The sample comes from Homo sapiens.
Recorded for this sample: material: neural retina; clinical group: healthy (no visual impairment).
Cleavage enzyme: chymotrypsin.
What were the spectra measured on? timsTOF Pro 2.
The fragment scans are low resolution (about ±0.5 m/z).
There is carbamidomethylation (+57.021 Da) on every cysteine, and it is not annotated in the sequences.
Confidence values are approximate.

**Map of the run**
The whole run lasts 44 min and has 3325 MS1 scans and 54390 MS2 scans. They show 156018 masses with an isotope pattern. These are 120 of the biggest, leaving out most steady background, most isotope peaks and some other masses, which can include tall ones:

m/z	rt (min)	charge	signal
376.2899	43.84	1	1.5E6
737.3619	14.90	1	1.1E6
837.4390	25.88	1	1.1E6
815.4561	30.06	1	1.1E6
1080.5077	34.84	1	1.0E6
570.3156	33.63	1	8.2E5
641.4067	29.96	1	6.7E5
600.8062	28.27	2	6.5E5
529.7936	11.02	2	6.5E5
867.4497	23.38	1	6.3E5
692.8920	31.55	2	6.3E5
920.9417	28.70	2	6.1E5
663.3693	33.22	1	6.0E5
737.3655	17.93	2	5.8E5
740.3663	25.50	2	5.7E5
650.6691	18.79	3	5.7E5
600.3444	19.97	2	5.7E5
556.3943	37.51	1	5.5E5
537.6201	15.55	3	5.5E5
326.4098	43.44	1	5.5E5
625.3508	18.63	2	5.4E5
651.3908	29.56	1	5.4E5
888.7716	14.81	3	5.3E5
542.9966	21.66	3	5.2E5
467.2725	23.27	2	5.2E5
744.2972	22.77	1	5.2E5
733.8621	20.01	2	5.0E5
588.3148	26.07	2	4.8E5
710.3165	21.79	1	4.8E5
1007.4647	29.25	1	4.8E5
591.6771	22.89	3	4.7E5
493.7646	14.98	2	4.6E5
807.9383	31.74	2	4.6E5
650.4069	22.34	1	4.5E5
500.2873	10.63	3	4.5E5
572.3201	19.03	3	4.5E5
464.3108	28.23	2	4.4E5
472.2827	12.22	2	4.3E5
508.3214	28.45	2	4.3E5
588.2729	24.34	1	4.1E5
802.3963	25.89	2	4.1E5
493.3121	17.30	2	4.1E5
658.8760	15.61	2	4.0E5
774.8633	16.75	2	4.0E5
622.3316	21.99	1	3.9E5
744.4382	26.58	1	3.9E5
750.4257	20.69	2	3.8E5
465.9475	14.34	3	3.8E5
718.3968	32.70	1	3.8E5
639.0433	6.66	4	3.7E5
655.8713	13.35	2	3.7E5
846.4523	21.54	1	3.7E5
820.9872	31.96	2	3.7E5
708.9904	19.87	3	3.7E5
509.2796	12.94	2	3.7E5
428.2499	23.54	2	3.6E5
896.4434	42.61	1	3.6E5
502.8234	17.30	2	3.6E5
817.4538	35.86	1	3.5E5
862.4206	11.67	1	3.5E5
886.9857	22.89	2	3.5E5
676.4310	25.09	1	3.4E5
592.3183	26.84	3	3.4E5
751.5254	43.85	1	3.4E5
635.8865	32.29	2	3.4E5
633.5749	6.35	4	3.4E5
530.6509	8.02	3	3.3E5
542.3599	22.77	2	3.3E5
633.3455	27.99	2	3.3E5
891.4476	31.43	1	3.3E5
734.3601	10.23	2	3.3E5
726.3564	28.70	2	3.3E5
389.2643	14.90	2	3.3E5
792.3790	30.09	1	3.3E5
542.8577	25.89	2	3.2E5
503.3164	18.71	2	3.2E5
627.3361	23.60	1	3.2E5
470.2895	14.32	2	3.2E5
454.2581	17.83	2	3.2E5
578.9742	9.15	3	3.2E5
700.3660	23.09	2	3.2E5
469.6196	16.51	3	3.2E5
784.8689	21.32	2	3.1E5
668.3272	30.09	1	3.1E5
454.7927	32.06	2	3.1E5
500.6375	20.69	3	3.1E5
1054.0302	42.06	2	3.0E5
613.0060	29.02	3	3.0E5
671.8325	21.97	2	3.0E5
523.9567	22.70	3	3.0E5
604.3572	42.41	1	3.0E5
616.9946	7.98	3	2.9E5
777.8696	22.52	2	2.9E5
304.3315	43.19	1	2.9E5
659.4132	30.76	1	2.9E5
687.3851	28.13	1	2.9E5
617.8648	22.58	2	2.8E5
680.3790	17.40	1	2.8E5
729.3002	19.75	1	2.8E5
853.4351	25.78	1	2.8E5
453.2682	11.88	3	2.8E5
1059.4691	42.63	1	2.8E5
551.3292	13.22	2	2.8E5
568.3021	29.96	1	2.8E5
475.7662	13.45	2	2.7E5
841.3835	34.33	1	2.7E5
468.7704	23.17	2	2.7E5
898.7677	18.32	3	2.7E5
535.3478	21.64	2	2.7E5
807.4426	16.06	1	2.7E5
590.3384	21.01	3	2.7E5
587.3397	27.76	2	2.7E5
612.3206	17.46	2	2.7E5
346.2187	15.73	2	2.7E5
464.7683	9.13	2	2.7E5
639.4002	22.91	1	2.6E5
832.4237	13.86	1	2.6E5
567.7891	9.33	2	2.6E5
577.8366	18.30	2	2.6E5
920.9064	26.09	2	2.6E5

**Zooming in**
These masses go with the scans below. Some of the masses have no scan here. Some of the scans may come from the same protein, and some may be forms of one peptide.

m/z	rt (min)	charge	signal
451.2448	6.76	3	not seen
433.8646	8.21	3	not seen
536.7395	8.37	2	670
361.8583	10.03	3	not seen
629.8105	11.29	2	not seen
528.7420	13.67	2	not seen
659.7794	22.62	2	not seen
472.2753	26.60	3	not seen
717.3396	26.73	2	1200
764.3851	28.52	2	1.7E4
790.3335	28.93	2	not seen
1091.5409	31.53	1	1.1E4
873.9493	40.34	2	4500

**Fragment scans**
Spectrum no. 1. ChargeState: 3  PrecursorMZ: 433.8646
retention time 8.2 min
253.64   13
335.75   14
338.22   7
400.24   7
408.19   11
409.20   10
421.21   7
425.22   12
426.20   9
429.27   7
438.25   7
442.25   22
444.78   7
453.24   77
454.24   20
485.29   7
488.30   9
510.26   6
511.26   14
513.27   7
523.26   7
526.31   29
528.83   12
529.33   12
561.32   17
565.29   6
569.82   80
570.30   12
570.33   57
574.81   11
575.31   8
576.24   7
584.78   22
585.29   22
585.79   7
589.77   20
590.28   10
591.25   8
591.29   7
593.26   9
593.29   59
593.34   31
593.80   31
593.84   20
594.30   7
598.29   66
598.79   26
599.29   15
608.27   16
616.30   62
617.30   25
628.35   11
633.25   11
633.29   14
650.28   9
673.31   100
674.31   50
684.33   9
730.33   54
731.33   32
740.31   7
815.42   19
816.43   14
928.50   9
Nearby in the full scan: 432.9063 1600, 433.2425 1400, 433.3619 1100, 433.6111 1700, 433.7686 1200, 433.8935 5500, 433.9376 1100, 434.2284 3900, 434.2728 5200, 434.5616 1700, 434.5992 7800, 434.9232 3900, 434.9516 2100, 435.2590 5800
Ions assigned:
673.31	y_5
453.24	y_3
598.29	y_4-H2O
616.30	y_4
593.29	y_10^2+
570.33	b_5
730.33	y_6
674.31	y_5 isotope
731.33	y_6 isotope
617.30	y_4 isotope
442.25	b_4
454.24	y_3 isotope
425.22	b_4-NH3
684.33	b_7
338.22	y_2
Proposed peptides:
1. NGRNQGGYDRY (prob. 0.99)
From: RNA-binding protein 3 (RBM3, P98179)

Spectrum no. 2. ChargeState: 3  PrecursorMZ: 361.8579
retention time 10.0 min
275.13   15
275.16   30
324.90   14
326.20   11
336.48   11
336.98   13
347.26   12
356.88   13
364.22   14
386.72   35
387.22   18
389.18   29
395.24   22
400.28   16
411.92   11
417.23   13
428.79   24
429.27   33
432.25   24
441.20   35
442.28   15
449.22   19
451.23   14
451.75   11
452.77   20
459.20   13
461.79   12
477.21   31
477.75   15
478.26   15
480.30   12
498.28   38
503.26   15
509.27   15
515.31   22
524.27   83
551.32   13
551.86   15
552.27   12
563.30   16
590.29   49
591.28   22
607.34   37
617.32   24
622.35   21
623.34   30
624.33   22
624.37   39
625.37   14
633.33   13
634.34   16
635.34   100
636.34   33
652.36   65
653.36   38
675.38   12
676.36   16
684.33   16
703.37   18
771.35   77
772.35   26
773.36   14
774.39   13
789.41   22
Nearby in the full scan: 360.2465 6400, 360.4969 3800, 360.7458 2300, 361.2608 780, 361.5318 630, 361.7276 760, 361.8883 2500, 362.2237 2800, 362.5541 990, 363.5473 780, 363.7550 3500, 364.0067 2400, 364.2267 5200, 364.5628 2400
Ions assigned:
771.35	y_6
652.36	b_6
772.35	y_6 isotope
432.25	y_3
789.41	b_7
515.31	b_5
395.24	b_7^2+
400.28	b_4
684.33	y_5
451.75	b_8^2+
Proposed peptides:
1. KALSDHHIY (prob. 0.99)
From: Fructose-bisphosphate aldolase A (ALDOA, P04075)

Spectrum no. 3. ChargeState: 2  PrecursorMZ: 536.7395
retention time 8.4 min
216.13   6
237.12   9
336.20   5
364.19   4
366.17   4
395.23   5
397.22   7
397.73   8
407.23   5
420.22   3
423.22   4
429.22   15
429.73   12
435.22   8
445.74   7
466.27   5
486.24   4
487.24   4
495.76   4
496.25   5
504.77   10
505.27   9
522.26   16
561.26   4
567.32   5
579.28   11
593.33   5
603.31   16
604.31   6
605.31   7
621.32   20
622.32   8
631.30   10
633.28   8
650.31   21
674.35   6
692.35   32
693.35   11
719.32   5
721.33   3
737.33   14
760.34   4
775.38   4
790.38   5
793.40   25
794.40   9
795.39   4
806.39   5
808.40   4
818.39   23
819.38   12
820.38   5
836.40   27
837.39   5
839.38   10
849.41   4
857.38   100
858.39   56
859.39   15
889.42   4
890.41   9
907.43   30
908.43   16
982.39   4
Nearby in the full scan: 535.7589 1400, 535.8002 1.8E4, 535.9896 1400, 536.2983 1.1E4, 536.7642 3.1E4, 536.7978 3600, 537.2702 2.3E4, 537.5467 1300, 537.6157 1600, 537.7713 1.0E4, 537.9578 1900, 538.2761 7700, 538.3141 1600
Ions assigned:
857.38	y_8
858.39	y_8 isotope
907.43	b_9
836.40	b_8
818.39	b_8-H2O
650.31	b_6
908.43	b_9 isotope
429.22	y_8^2+
737.33	b_7
579.28	b_5
631.30	y_6
839.38	y_8-H2O
890.41	b_9-NH3
237.12	y_2
633.28	b_6-NH3
216.13	b_2
719.32	b_7-H2O
336.20	y_3
837.39	b_8 isotope
808.40	a_8
760.34	y_7
423.22	y_4
561.26	b_5-H2O
889.42	b_9-H2O
486.24	y_9^2+
Proposed peptides:
1. TNPEHASVAM[Oxidation] (prob. 0.99)
From: RNA-binding protein 3 (RBM3, P98179)

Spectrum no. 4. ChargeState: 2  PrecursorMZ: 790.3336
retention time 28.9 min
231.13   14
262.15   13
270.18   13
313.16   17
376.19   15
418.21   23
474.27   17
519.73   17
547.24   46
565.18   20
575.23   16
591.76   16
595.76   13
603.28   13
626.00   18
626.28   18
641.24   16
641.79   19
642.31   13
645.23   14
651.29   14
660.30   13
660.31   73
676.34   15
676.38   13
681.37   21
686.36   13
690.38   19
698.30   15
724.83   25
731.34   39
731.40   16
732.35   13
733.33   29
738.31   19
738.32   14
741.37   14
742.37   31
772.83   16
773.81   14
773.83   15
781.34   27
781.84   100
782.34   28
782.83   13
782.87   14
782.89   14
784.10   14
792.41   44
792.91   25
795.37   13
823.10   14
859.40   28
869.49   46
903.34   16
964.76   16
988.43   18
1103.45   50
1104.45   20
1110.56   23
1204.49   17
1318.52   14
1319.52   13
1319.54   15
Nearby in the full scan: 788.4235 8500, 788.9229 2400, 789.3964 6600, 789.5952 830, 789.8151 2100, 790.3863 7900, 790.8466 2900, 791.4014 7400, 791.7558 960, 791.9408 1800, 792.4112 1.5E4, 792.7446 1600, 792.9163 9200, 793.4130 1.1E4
Ions assigned:
660.31	y_5
1103.45	y_9
547.24	y_4
731.34	y_6
733.33	y_12^2+
859.40	y_7
781.34	precursor-H2O^2+
418.21	y_3
1104.45	y_9 isotope
988.43	y_8
1204.49	y_10
903.34	b_8-NH3
575.23	b_5-NH3
376.19	b_3
1318.52	y_11
1319.52	y_11 isotope
262.15	b_2
Proposed peptides:
1. NFNTDEQALEDHF (prob. 0.99)
From: RNA-binding protein 3 (RBM3, P98179)

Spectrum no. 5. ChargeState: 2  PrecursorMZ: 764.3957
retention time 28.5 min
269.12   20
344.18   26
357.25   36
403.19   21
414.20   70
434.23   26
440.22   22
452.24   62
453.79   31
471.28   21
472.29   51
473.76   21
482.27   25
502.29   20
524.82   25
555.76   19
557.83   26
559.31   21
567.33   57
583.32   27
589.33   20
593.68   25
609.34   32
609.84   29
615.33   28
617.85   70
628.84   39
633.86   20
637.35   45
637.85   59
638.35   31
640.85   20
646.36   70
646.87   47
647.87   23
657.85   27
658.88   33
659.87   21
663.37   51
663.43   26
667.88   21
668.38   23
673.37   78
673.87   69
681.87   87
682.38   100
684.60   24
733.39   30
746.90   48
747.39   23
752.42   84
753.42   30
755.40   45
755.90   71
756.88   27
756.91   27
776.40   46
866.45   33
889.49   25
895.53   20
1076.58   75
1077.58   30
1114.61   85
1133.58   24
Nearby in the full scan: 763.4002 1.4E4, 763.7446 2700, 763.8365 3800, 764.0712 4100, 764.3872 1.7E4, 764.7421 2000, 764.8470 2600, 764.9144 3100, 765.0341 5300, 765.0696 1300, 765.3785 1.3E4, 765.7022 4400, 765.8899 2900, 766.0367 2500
Ions assigned:
681.87	b_15^2+
1114.61	y_12
752.42	b_7
1076.58	b_11
414.20	b_4
617.85	b_13^2+
646.36	b_14^2+
452.24	y_5
567.33	b_12^2+
776.40	y_9
755.40	precursor-H2O^2+
866.45	b_9
1077.58	b_11 isotope
753.42	b_7 isotope
434.23	y_5-H2O
557.83	y_12^2+
482.27	b_10^2+
889.49	y_10
1133.58	b_12
269.12	b_3-NH3
Proposed peptides:
1. GNNQPKIGGPLGTGAF (prob. 0.99)
From: Nuclear pore complex protein Nup98-Nup96 (NUP98, P52948)

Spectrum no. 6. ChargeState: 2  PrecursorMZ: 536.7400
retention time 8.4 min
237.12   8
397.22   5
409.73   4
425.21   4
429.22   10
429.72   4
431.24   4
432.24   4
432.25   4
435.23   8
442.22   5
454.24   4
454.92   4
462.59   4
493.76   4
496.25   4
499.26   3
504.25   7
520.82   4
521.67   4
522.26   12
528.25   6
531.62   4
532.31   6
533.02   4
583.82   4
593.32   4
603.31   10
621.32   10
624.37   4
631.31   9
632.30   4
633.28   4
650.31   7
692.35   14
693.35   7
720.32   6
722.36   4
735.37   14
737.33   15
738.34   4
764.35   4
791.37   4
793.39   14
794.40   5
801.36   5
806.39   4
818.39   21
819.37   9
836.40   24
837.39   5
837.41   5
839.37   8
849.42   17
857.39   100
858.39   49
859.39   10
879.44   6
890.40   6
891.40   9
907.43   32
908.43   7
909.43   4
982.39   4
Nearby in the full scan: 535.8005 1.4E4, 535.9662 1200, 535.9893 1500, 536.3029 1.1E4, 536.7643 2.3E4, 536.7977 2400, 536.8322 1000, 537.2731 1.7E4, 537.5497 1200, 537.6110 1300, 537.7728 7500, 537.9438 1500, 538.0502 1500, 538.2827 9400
Same precursor as scan 3 and at about the same time. Shared peaks include scan 3's b_6, b_7, b_8, b_9, y_2, y_6, y_8 and y_8^2+.
Ions assigned:
857.39	y_8
858.39	y_8 isotope
907.43	b_9
836.40	b_8
818.39	b_8-H2O
737.33	b_7
429.22	y_8^2+
631.31	y_6
839.37	y_8-H2O
237.12	y_2
908.43	b_9 isotope
650.31	b_6
890.40	b_9-NH3
720.32	b_7-NH3
879.44	a_9
837.39	b_8 isotope
442.22	b_4
738.34	b_7 isotope
425.21	b_4-NH3
Proposed peptides:
1. TNPEHASVAM[Oxidation] (prob. 0.99)
From: RNA-binding protein 3 (RBM3, P98179)

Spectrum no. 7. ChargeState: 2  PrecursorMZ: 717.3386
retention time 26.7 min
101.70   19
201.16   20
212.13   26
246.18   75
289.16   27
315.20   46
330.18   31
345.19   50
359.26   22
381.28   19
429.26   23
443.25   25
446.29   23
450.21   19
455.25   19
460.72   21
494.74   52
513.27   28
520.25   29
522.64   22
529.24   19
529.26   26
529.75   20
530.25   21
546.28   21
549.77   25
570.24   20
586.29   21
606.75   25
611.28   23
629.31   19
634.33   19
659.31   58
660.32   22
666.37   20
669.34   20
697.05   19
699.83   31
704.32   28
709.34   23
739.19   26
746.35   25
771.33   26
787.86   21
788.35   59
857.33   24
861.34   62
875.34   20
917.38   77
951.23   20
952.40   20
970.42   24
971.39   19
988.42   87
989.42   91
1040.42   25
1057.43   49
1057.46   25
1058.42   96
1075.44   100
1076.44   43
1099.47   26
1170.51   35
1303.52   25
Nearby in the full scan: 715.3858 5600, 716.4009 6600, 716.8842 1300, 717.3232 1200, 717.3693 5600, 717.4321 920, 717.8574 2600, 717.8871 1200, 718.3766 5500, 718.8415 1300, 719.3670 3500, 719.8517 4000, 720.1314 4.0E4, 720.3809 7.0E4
Ions assigned:
1075.44	b_11
1058.42	b_11-NH3
988.42	b_10
917.38	b_9
246.18	y_2
788.35	b_8
659.31	b_7
1057.43	b_11-H2O
315.20	b_4
1076.44	b_11 isotope
1170.51	b_12-H2O
513.27	b_6-NH3
771.33	b_8-NH3
443.25	b_5
1303.52	y_13-NH3
970.42	b_10-H2O
429.26	y_4-NH3
446.29	y_4
359.26	y_3
660.32	b_7 isotope
530.25	b_6
201.16	b_2
629.31	y_6-NH3
Proposed peptides:
1. LSGGQSEEEASINL (prob. 0.99)
From: Fructose-bisphosphate aldolase A (ALDOA, P04075)

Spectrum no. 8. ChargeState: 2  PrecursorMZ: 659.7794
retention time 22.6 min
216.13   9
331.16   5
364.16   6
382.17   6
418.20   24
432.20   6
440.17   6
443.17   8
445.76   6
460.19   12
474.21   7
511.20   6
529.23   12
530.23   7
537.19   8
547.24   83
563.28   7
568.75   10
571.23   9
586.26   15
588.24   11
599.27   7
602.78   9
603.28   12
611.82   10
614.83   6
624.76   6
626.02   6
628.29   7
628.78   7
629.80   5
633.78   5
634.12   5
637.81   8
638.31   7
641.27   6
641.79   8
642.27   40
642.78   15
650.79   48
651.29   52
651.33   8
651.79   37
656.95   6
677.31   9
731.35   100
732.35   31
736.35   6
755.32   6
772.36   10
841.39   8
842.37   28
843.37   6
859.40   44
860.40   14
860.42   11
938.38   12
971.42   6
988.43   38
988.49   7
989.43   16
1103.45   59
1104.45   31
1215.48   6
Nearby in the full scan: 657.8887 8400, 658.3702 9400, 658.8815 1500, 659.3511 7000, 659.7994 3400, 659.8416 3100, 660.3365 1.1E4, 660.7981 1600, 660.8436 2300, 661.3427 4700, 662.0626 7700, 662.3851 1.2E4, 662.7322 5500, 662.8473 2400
Relative to scan 4, the neutral mass is about 261.11 Da lighter. The peaks in common include scan 4's y_3, y_4, y_6, y_7, y_8 and y_9. Shifted by that mass, divided by the ion's charge: scan 4's y_12^2+ to 602.78 (y_10^2+ here).
Ions assigned:
731.35	y_6
547.24	y_4
1103.45	y_9
650.79	precursor-H2O^2+
859.40	y_7
642.27	b_6-NH3 or y_5-H2O
988.43	y_8
1104.45	y_9 isotope
732.35	y_6 isotope
842.37	y_7-NH3
418.20	y_3
860.40	y_7 isotope
460.19	b_4
529.23	y_4-H2O
588.24	b_5
772.36	b_7
216.13	b_2
602.78	y_10^2+
571.23	b_5-NH3
443.17	b_4-NH3
841.39	y_7-H2O
755.32	b_7-NH3
641.27	b_6-H2O
971.42	y_8-NH3
432.20	a_4
843.37	y_7-NH3 isotope
331.16	b_3
Proposed peptides:
1. NTDEQALEDHF (prob. 0.99)
From: RNA-binding protein 3 (RBM3, P98179)

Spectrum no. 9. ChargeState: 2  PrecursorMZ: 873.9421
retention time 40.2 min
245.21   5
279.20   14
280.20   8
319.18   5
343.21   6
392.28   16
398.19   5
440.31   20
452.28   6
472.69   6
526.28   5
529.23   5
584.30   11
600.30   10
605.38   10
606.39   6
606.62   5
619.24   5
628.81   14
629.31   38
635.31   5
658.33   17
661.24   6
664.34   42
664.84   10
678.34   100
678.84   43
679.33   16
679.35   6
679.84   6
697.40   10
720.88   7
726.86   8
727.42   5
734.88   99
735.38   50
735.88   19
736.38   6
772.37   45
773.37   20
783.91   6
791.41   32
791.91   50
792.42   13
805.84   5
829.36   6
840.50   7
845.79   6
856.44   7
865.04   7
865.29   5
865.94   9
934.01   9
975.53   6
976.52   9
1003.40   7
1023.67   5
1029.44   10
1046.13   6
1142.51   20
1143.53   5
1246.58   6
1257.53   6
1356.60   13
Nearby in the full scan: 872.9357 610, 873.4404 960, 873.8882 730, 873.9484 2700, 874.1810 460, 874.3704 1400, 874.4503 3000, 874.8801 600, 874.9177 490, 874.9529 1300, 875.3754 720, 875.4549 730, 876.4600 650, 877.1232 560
Ions assigned:
678.34	b_13^2+
734.88	b_14^2+
772.37	b_7
791.41	b_15^2+
1142.51	b_10
773.37	b_7 isotope
658.33	b_6
392.28	y_3
279.20	y_2
628.81	b_12^2+
605.38	y_6
1029.44	b_9
600.30	b_11^2+
865.04	precursor-H2O^2+
975.53	y_9
1143.53	b_10 isotope
Proposed peptides:
1. TADDRVNPCIGGVILF (prob. 0.99)
From: Fructose-bisphosphate aldolase A (ALDOA, P04075)

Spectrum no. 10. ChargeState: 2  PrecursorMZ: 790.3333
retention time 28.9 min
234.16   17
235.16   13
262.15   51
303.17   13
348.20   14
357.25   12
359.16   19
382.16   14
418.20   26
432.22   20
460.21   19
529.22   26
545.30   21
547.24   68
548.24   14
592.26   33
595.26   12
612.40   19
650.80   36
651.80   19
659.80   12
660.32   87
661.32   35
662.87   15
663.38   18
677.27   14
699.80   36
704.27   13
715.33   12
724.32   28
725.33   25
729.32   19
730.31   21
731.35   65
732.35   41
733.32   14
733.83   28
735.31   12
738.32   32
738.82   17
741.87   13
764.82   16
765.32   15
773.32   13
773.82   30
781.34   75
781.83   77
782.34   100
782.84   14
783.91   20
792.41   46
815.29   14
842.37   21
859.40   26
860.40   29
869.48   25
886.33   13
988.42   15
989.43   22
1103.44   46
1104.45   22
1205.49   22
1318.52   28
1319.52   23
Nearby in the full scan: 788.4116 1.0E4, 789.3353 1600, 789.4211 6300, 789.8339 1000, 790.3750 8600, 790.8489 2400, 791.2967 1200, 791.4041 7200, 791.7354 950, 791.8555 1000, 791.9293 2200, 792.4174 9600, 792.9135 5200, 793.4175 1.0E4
The same precursor as scan 4 and at about the same time. The peaks in common include scan 4's y_3, y_4, y_5, y_6, y_7, y_8, y_9 and y_11.
Ions assigned:
660.32	y_5
781.34	precursor-H2O^2+
547.24	y_4
731.35	y_6
262.15	b_2
1103.44	y_9
661.32	y_5 isotope
592.26	b_5
1318.52	y_11
529.22	y_4-H2O
859.40	y_7
418.20	y_3
1319.52	y_11 isotope
1104.45	y_9 isotope
842.37	y_7-NH3
359.16	b_3-NH3
460.21	b_4-NH3
234.16	a_2
988.42	y_8
348.20	a_3
548.24	y_4 isotope
303.17	y_2
704.27	b_6-NH3
659.80	y_11^2+
Proposed peptides:
1. NFNTDEQALEDHF (prob. 0.99)
From: RNA-binding protein 3 (RBM3, P98179)

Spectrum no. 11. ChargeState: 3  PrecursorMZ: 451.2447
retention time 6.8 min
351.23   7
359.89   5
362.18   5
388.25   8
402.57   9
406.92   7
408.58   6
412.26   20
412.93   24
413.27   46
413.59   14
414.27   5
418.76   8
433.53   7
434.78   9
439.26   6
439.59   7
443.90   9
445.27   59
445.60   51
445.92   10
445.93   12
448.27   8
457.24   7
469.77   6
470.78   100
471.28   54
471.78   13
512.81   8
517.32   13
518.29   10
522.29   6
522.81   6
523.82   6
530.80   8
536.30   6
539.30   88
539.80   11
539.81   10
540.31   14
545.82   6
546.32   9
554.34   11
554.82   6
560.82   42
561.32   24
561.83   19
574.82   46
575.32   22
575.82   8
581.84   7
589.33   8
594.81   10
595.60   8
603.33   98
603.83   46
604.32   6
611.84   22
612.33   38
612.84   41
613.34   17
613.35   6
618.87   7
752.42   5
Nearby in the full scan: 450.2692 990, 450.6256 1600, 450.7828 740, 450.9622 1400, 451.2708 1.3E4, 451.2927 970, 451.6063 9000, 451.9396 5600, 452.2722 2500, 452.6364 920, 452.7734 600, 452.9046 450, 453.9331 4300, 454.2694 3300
Ions assigned:
470.78	b_8^2+
603.33	b_11^2+
539.30	b_9^2+
445.27	precursor-H2O^3+
574.82	b_10^2+
413.27	b_7^2+ or y_11^3+
412.26	y_4
448.27	y_8^2+
457.24	b_4
618.87	y_11^2+
Proposed peptides:
1. DGRQIRVDHAGK (prob. 0.99)
From: RNA-binding protein 3 (RBM3, P98179)

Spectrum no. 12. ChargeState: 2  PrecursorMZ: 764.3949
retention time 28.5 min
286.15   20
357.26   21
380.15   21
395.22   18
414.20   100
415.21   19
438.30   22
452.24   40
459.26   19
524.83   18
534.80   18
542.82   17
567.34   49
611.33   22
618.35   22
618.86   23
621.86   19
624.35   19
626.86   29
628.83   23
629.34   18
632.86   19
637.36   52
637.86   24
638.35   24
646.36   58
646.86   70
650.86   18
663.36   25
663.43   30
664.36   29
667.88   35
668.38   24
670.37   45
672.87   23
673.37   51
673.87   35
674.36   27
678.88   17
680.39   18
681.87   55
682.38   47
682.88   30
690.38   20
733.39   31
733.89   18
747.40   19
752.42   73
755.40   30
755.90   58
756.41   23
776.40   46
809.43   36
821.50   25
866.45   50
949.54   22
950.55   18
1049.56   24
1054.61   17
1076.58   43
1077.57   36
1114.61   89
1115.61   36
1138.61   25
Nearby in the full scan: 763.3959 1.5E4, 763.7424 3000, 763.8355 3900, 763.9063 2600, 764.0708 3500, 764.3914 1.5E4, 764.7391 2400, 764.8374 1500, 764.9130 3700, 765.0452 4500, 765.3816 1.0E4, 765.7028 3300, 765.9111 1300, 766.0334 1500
Same precursor as scan 5 and at about the same time. Recurring here: scan 5's b_9, b_11, b_12^2+, b_14^2+, b_15^2+, y_5, y_9 and y_12.
Ions assigned:
414.20	b_4
1114.61	y_12
752.42	b_7
646.36	b_14^2+
681.87	b_15^2+
866.45	b_9
567.34	b_12^2+
776.40	y_9
1076.58	b_11
452.24	y_5
809.43	b_8
1115.61	y_12 isotope
1077.57	b_11 isotope
755.40	precursor-H2O^2+
611.33	a_6
286.15	b_3
415.21	b_4 isotope
621.86	y_13^2+
395.22	y_4
678.88	y_14^2+
Proposed peptides:
1. GNNQPKIGGPLGTGAF (prob. 0.99)
From: Nuclear pore complex protein Nup98-Nup96 (NUP98, P52948)

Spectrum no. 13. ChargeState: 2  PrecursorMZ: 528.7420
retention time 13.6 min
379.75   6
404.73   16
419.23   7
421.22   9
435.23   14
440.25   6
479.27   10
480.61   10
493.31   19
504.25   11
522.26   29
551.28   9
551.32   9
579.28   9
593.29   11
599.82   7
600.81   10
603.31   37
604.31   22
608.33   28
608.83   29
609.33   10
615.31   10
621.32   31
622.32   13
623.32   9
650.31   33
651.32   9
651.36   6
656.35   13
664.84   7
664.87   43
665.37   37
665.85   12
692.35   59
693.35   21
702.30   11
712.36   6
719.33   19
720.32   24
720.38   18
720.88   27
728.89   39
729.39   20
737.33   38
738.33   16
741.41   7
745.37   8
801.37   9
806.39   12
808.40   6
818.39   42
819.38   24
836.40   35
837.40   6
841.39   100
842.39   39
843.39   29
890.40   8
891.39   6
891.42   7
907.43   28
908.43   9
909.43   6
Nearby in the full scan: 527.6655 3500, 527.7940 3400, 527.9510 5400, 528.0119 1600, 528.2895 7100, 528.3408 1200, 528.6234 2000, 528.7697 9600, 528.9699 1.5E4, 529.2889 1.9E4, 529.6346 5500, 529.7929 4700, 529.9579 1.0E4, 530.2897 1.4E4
Compared with scan 3, this peptide measures about 16.00 Da lighter. Shared peaks include that scan's b_5, b_6, b_7, b_8 and b_9. Shifted by that mass, divided by the ion's charge: scan 3's y_6 to 615.31, y_8 to 841.39, y_8^2+ to 421.22.
Ions assigned:
841.39	y_8
818.39	b_8-H2O
842.39	y_8 isotope
737.33	b_7
836.40	b_8
650.31	b_6
907.43	b_9
720.32	b_7-NH3
719.33	b_7-H2O
738.33	b_7 isotope
615.31	y_6
579.28	b_5
908.43	b_9 isotope
421.22	y_8^2+
651.32	b_6 isotope
890.40	b_9-NH3
837.40	b_8 isotope
808.40	a_8
Proposed peptides:
1. TNPEHASVAM (prob. 0.99)
From: RNA-binding protein 3 (RBM3, P98179)

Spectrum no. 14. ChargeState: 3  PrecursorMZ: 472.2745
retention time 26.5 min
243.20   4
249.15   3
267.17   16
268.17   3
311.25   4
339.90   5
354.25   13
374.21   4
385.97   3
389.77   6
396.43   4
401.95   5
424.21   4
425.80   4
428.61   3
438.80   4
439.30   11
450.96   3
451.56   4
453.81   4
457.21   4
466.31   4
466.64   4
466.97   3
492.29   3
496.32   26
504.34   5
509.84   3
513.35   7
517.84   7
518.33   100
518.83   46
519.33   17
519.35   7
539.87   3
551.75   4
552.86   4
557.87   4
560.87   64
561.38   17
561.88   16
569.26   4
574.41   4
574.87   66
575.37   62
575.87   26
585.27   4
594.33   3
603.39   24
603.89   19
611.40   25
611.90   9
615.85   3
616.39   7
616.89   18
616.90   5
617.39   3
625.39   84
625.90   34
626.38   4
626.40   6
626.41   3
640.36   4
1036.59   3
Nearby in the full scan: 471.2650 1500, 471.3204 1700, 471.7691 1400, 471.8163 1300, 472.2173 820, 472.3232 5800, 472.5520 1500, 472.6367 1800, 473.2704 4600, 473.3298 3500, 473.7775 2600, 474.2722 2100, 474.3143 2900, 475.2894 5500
Ions assigned:
518.33	b_10^2+
625.39	b_12^2+
574.87	b_11^2+
496.32	b_4-NH3
267.17	y_2
354.25	b_6^2+
439.30	b_8^2+
513.35	b_4
389.77	b_7^2+
249.15	y_2-H2O
Proposed peptides:
1. RRTVPPAVTGITF (prob. 0.99)
From: Fructose-bisphosphate aldolase A (ALDOA, P04075)

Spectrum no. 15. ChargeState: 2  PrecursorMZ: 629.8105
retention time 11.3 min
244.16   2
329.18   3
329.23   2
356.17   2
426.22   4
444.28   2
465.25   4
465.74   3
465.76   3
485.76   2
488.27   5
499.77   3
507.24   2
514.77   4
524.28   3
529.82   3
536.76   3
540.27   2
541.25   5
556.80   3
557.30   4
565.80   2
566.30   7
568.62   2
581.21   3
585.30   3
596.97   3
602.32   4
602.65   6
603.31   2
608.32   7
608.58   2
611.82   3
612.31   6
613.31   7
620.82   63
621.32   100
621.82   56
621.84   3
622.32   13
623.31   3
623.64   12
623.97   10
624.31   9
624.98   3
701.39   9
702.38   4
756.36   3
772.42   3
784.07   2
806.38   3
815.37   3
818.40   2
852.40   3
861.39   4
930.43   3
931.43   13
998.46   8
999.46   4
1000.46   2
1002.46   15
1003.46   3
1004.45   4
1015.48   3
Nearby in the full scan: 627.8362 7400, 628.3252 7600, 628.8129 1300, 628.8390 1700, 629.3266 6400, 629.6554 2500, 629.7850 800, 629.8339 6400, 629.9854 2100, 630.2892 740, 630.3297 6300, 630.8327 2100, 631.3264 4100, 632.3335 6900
Ions assigned:
620.82	precursor-H2O^2+
1002.46	y_9
931.43	y_8
701.39	y_6
998.46	b_9-NH3
488.27	y_4
541.25	b_5-NH3
426.22	b_4-NH3
999.46	b_9-NH3 isotope
702.38	y_6 isotope
1003.46	y_9 isotope
1015.48	b_9
244.16	y_2
540.27	b_5-H2O
Proposed peptides:
1. QKADDGRPFPQ (prob. 0.99)
From: Fructose-bisphosphate aldolase A (ALDOA, P04075)

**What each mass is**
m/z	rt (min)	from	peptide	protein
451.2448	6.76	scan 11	DGRQIRVDHAGK	RBM3
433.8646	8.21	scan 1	NGRNQGGYDRY	RBM3
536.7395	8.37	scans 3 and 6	TNPEHASVAM[Oxidation]	RBM3
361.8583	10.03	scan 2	KALSDHHIY	ALDOA
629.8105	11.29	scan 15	QKADDGRPFPQ	ALDOA
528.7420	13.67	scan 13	TNPEHASVAM	RBM3
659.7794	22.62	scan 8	NTDEQALEDHF	RBM3
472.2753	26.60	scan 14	RRTVPPAVTGITF	ALDOA
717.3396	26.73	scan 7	LSGGQSEEEASINL	ALDOA
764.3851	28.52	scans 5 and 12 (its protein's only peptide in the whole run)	GNNQPKIGGPLGTGAF	NUP98 (rests on one peptide)
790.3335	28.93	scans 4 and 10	NFNTDEQALEDHF	RBM3
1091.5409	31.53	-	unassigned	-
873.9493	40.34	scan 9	TADDRVNPCIGGVILF	ALDOA

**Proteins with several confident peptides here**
- Scans 1, 3, 4, 6, 8, 10, 11 and 13: 5 peptides of RNA-binding protein 3 (RBM3, P98179). These scans cover residues 14-26, 55-64, 73-84 and 136-146 of its 157 residues.
- Scans 2, 7, 9, 14 and 15: 5 peptides of Fructose-bisphosphate aldolase A (ALDOA, P04075). These scans cover residues 65-80, 86-96, 215-223 and 258-284 of its 364 residues.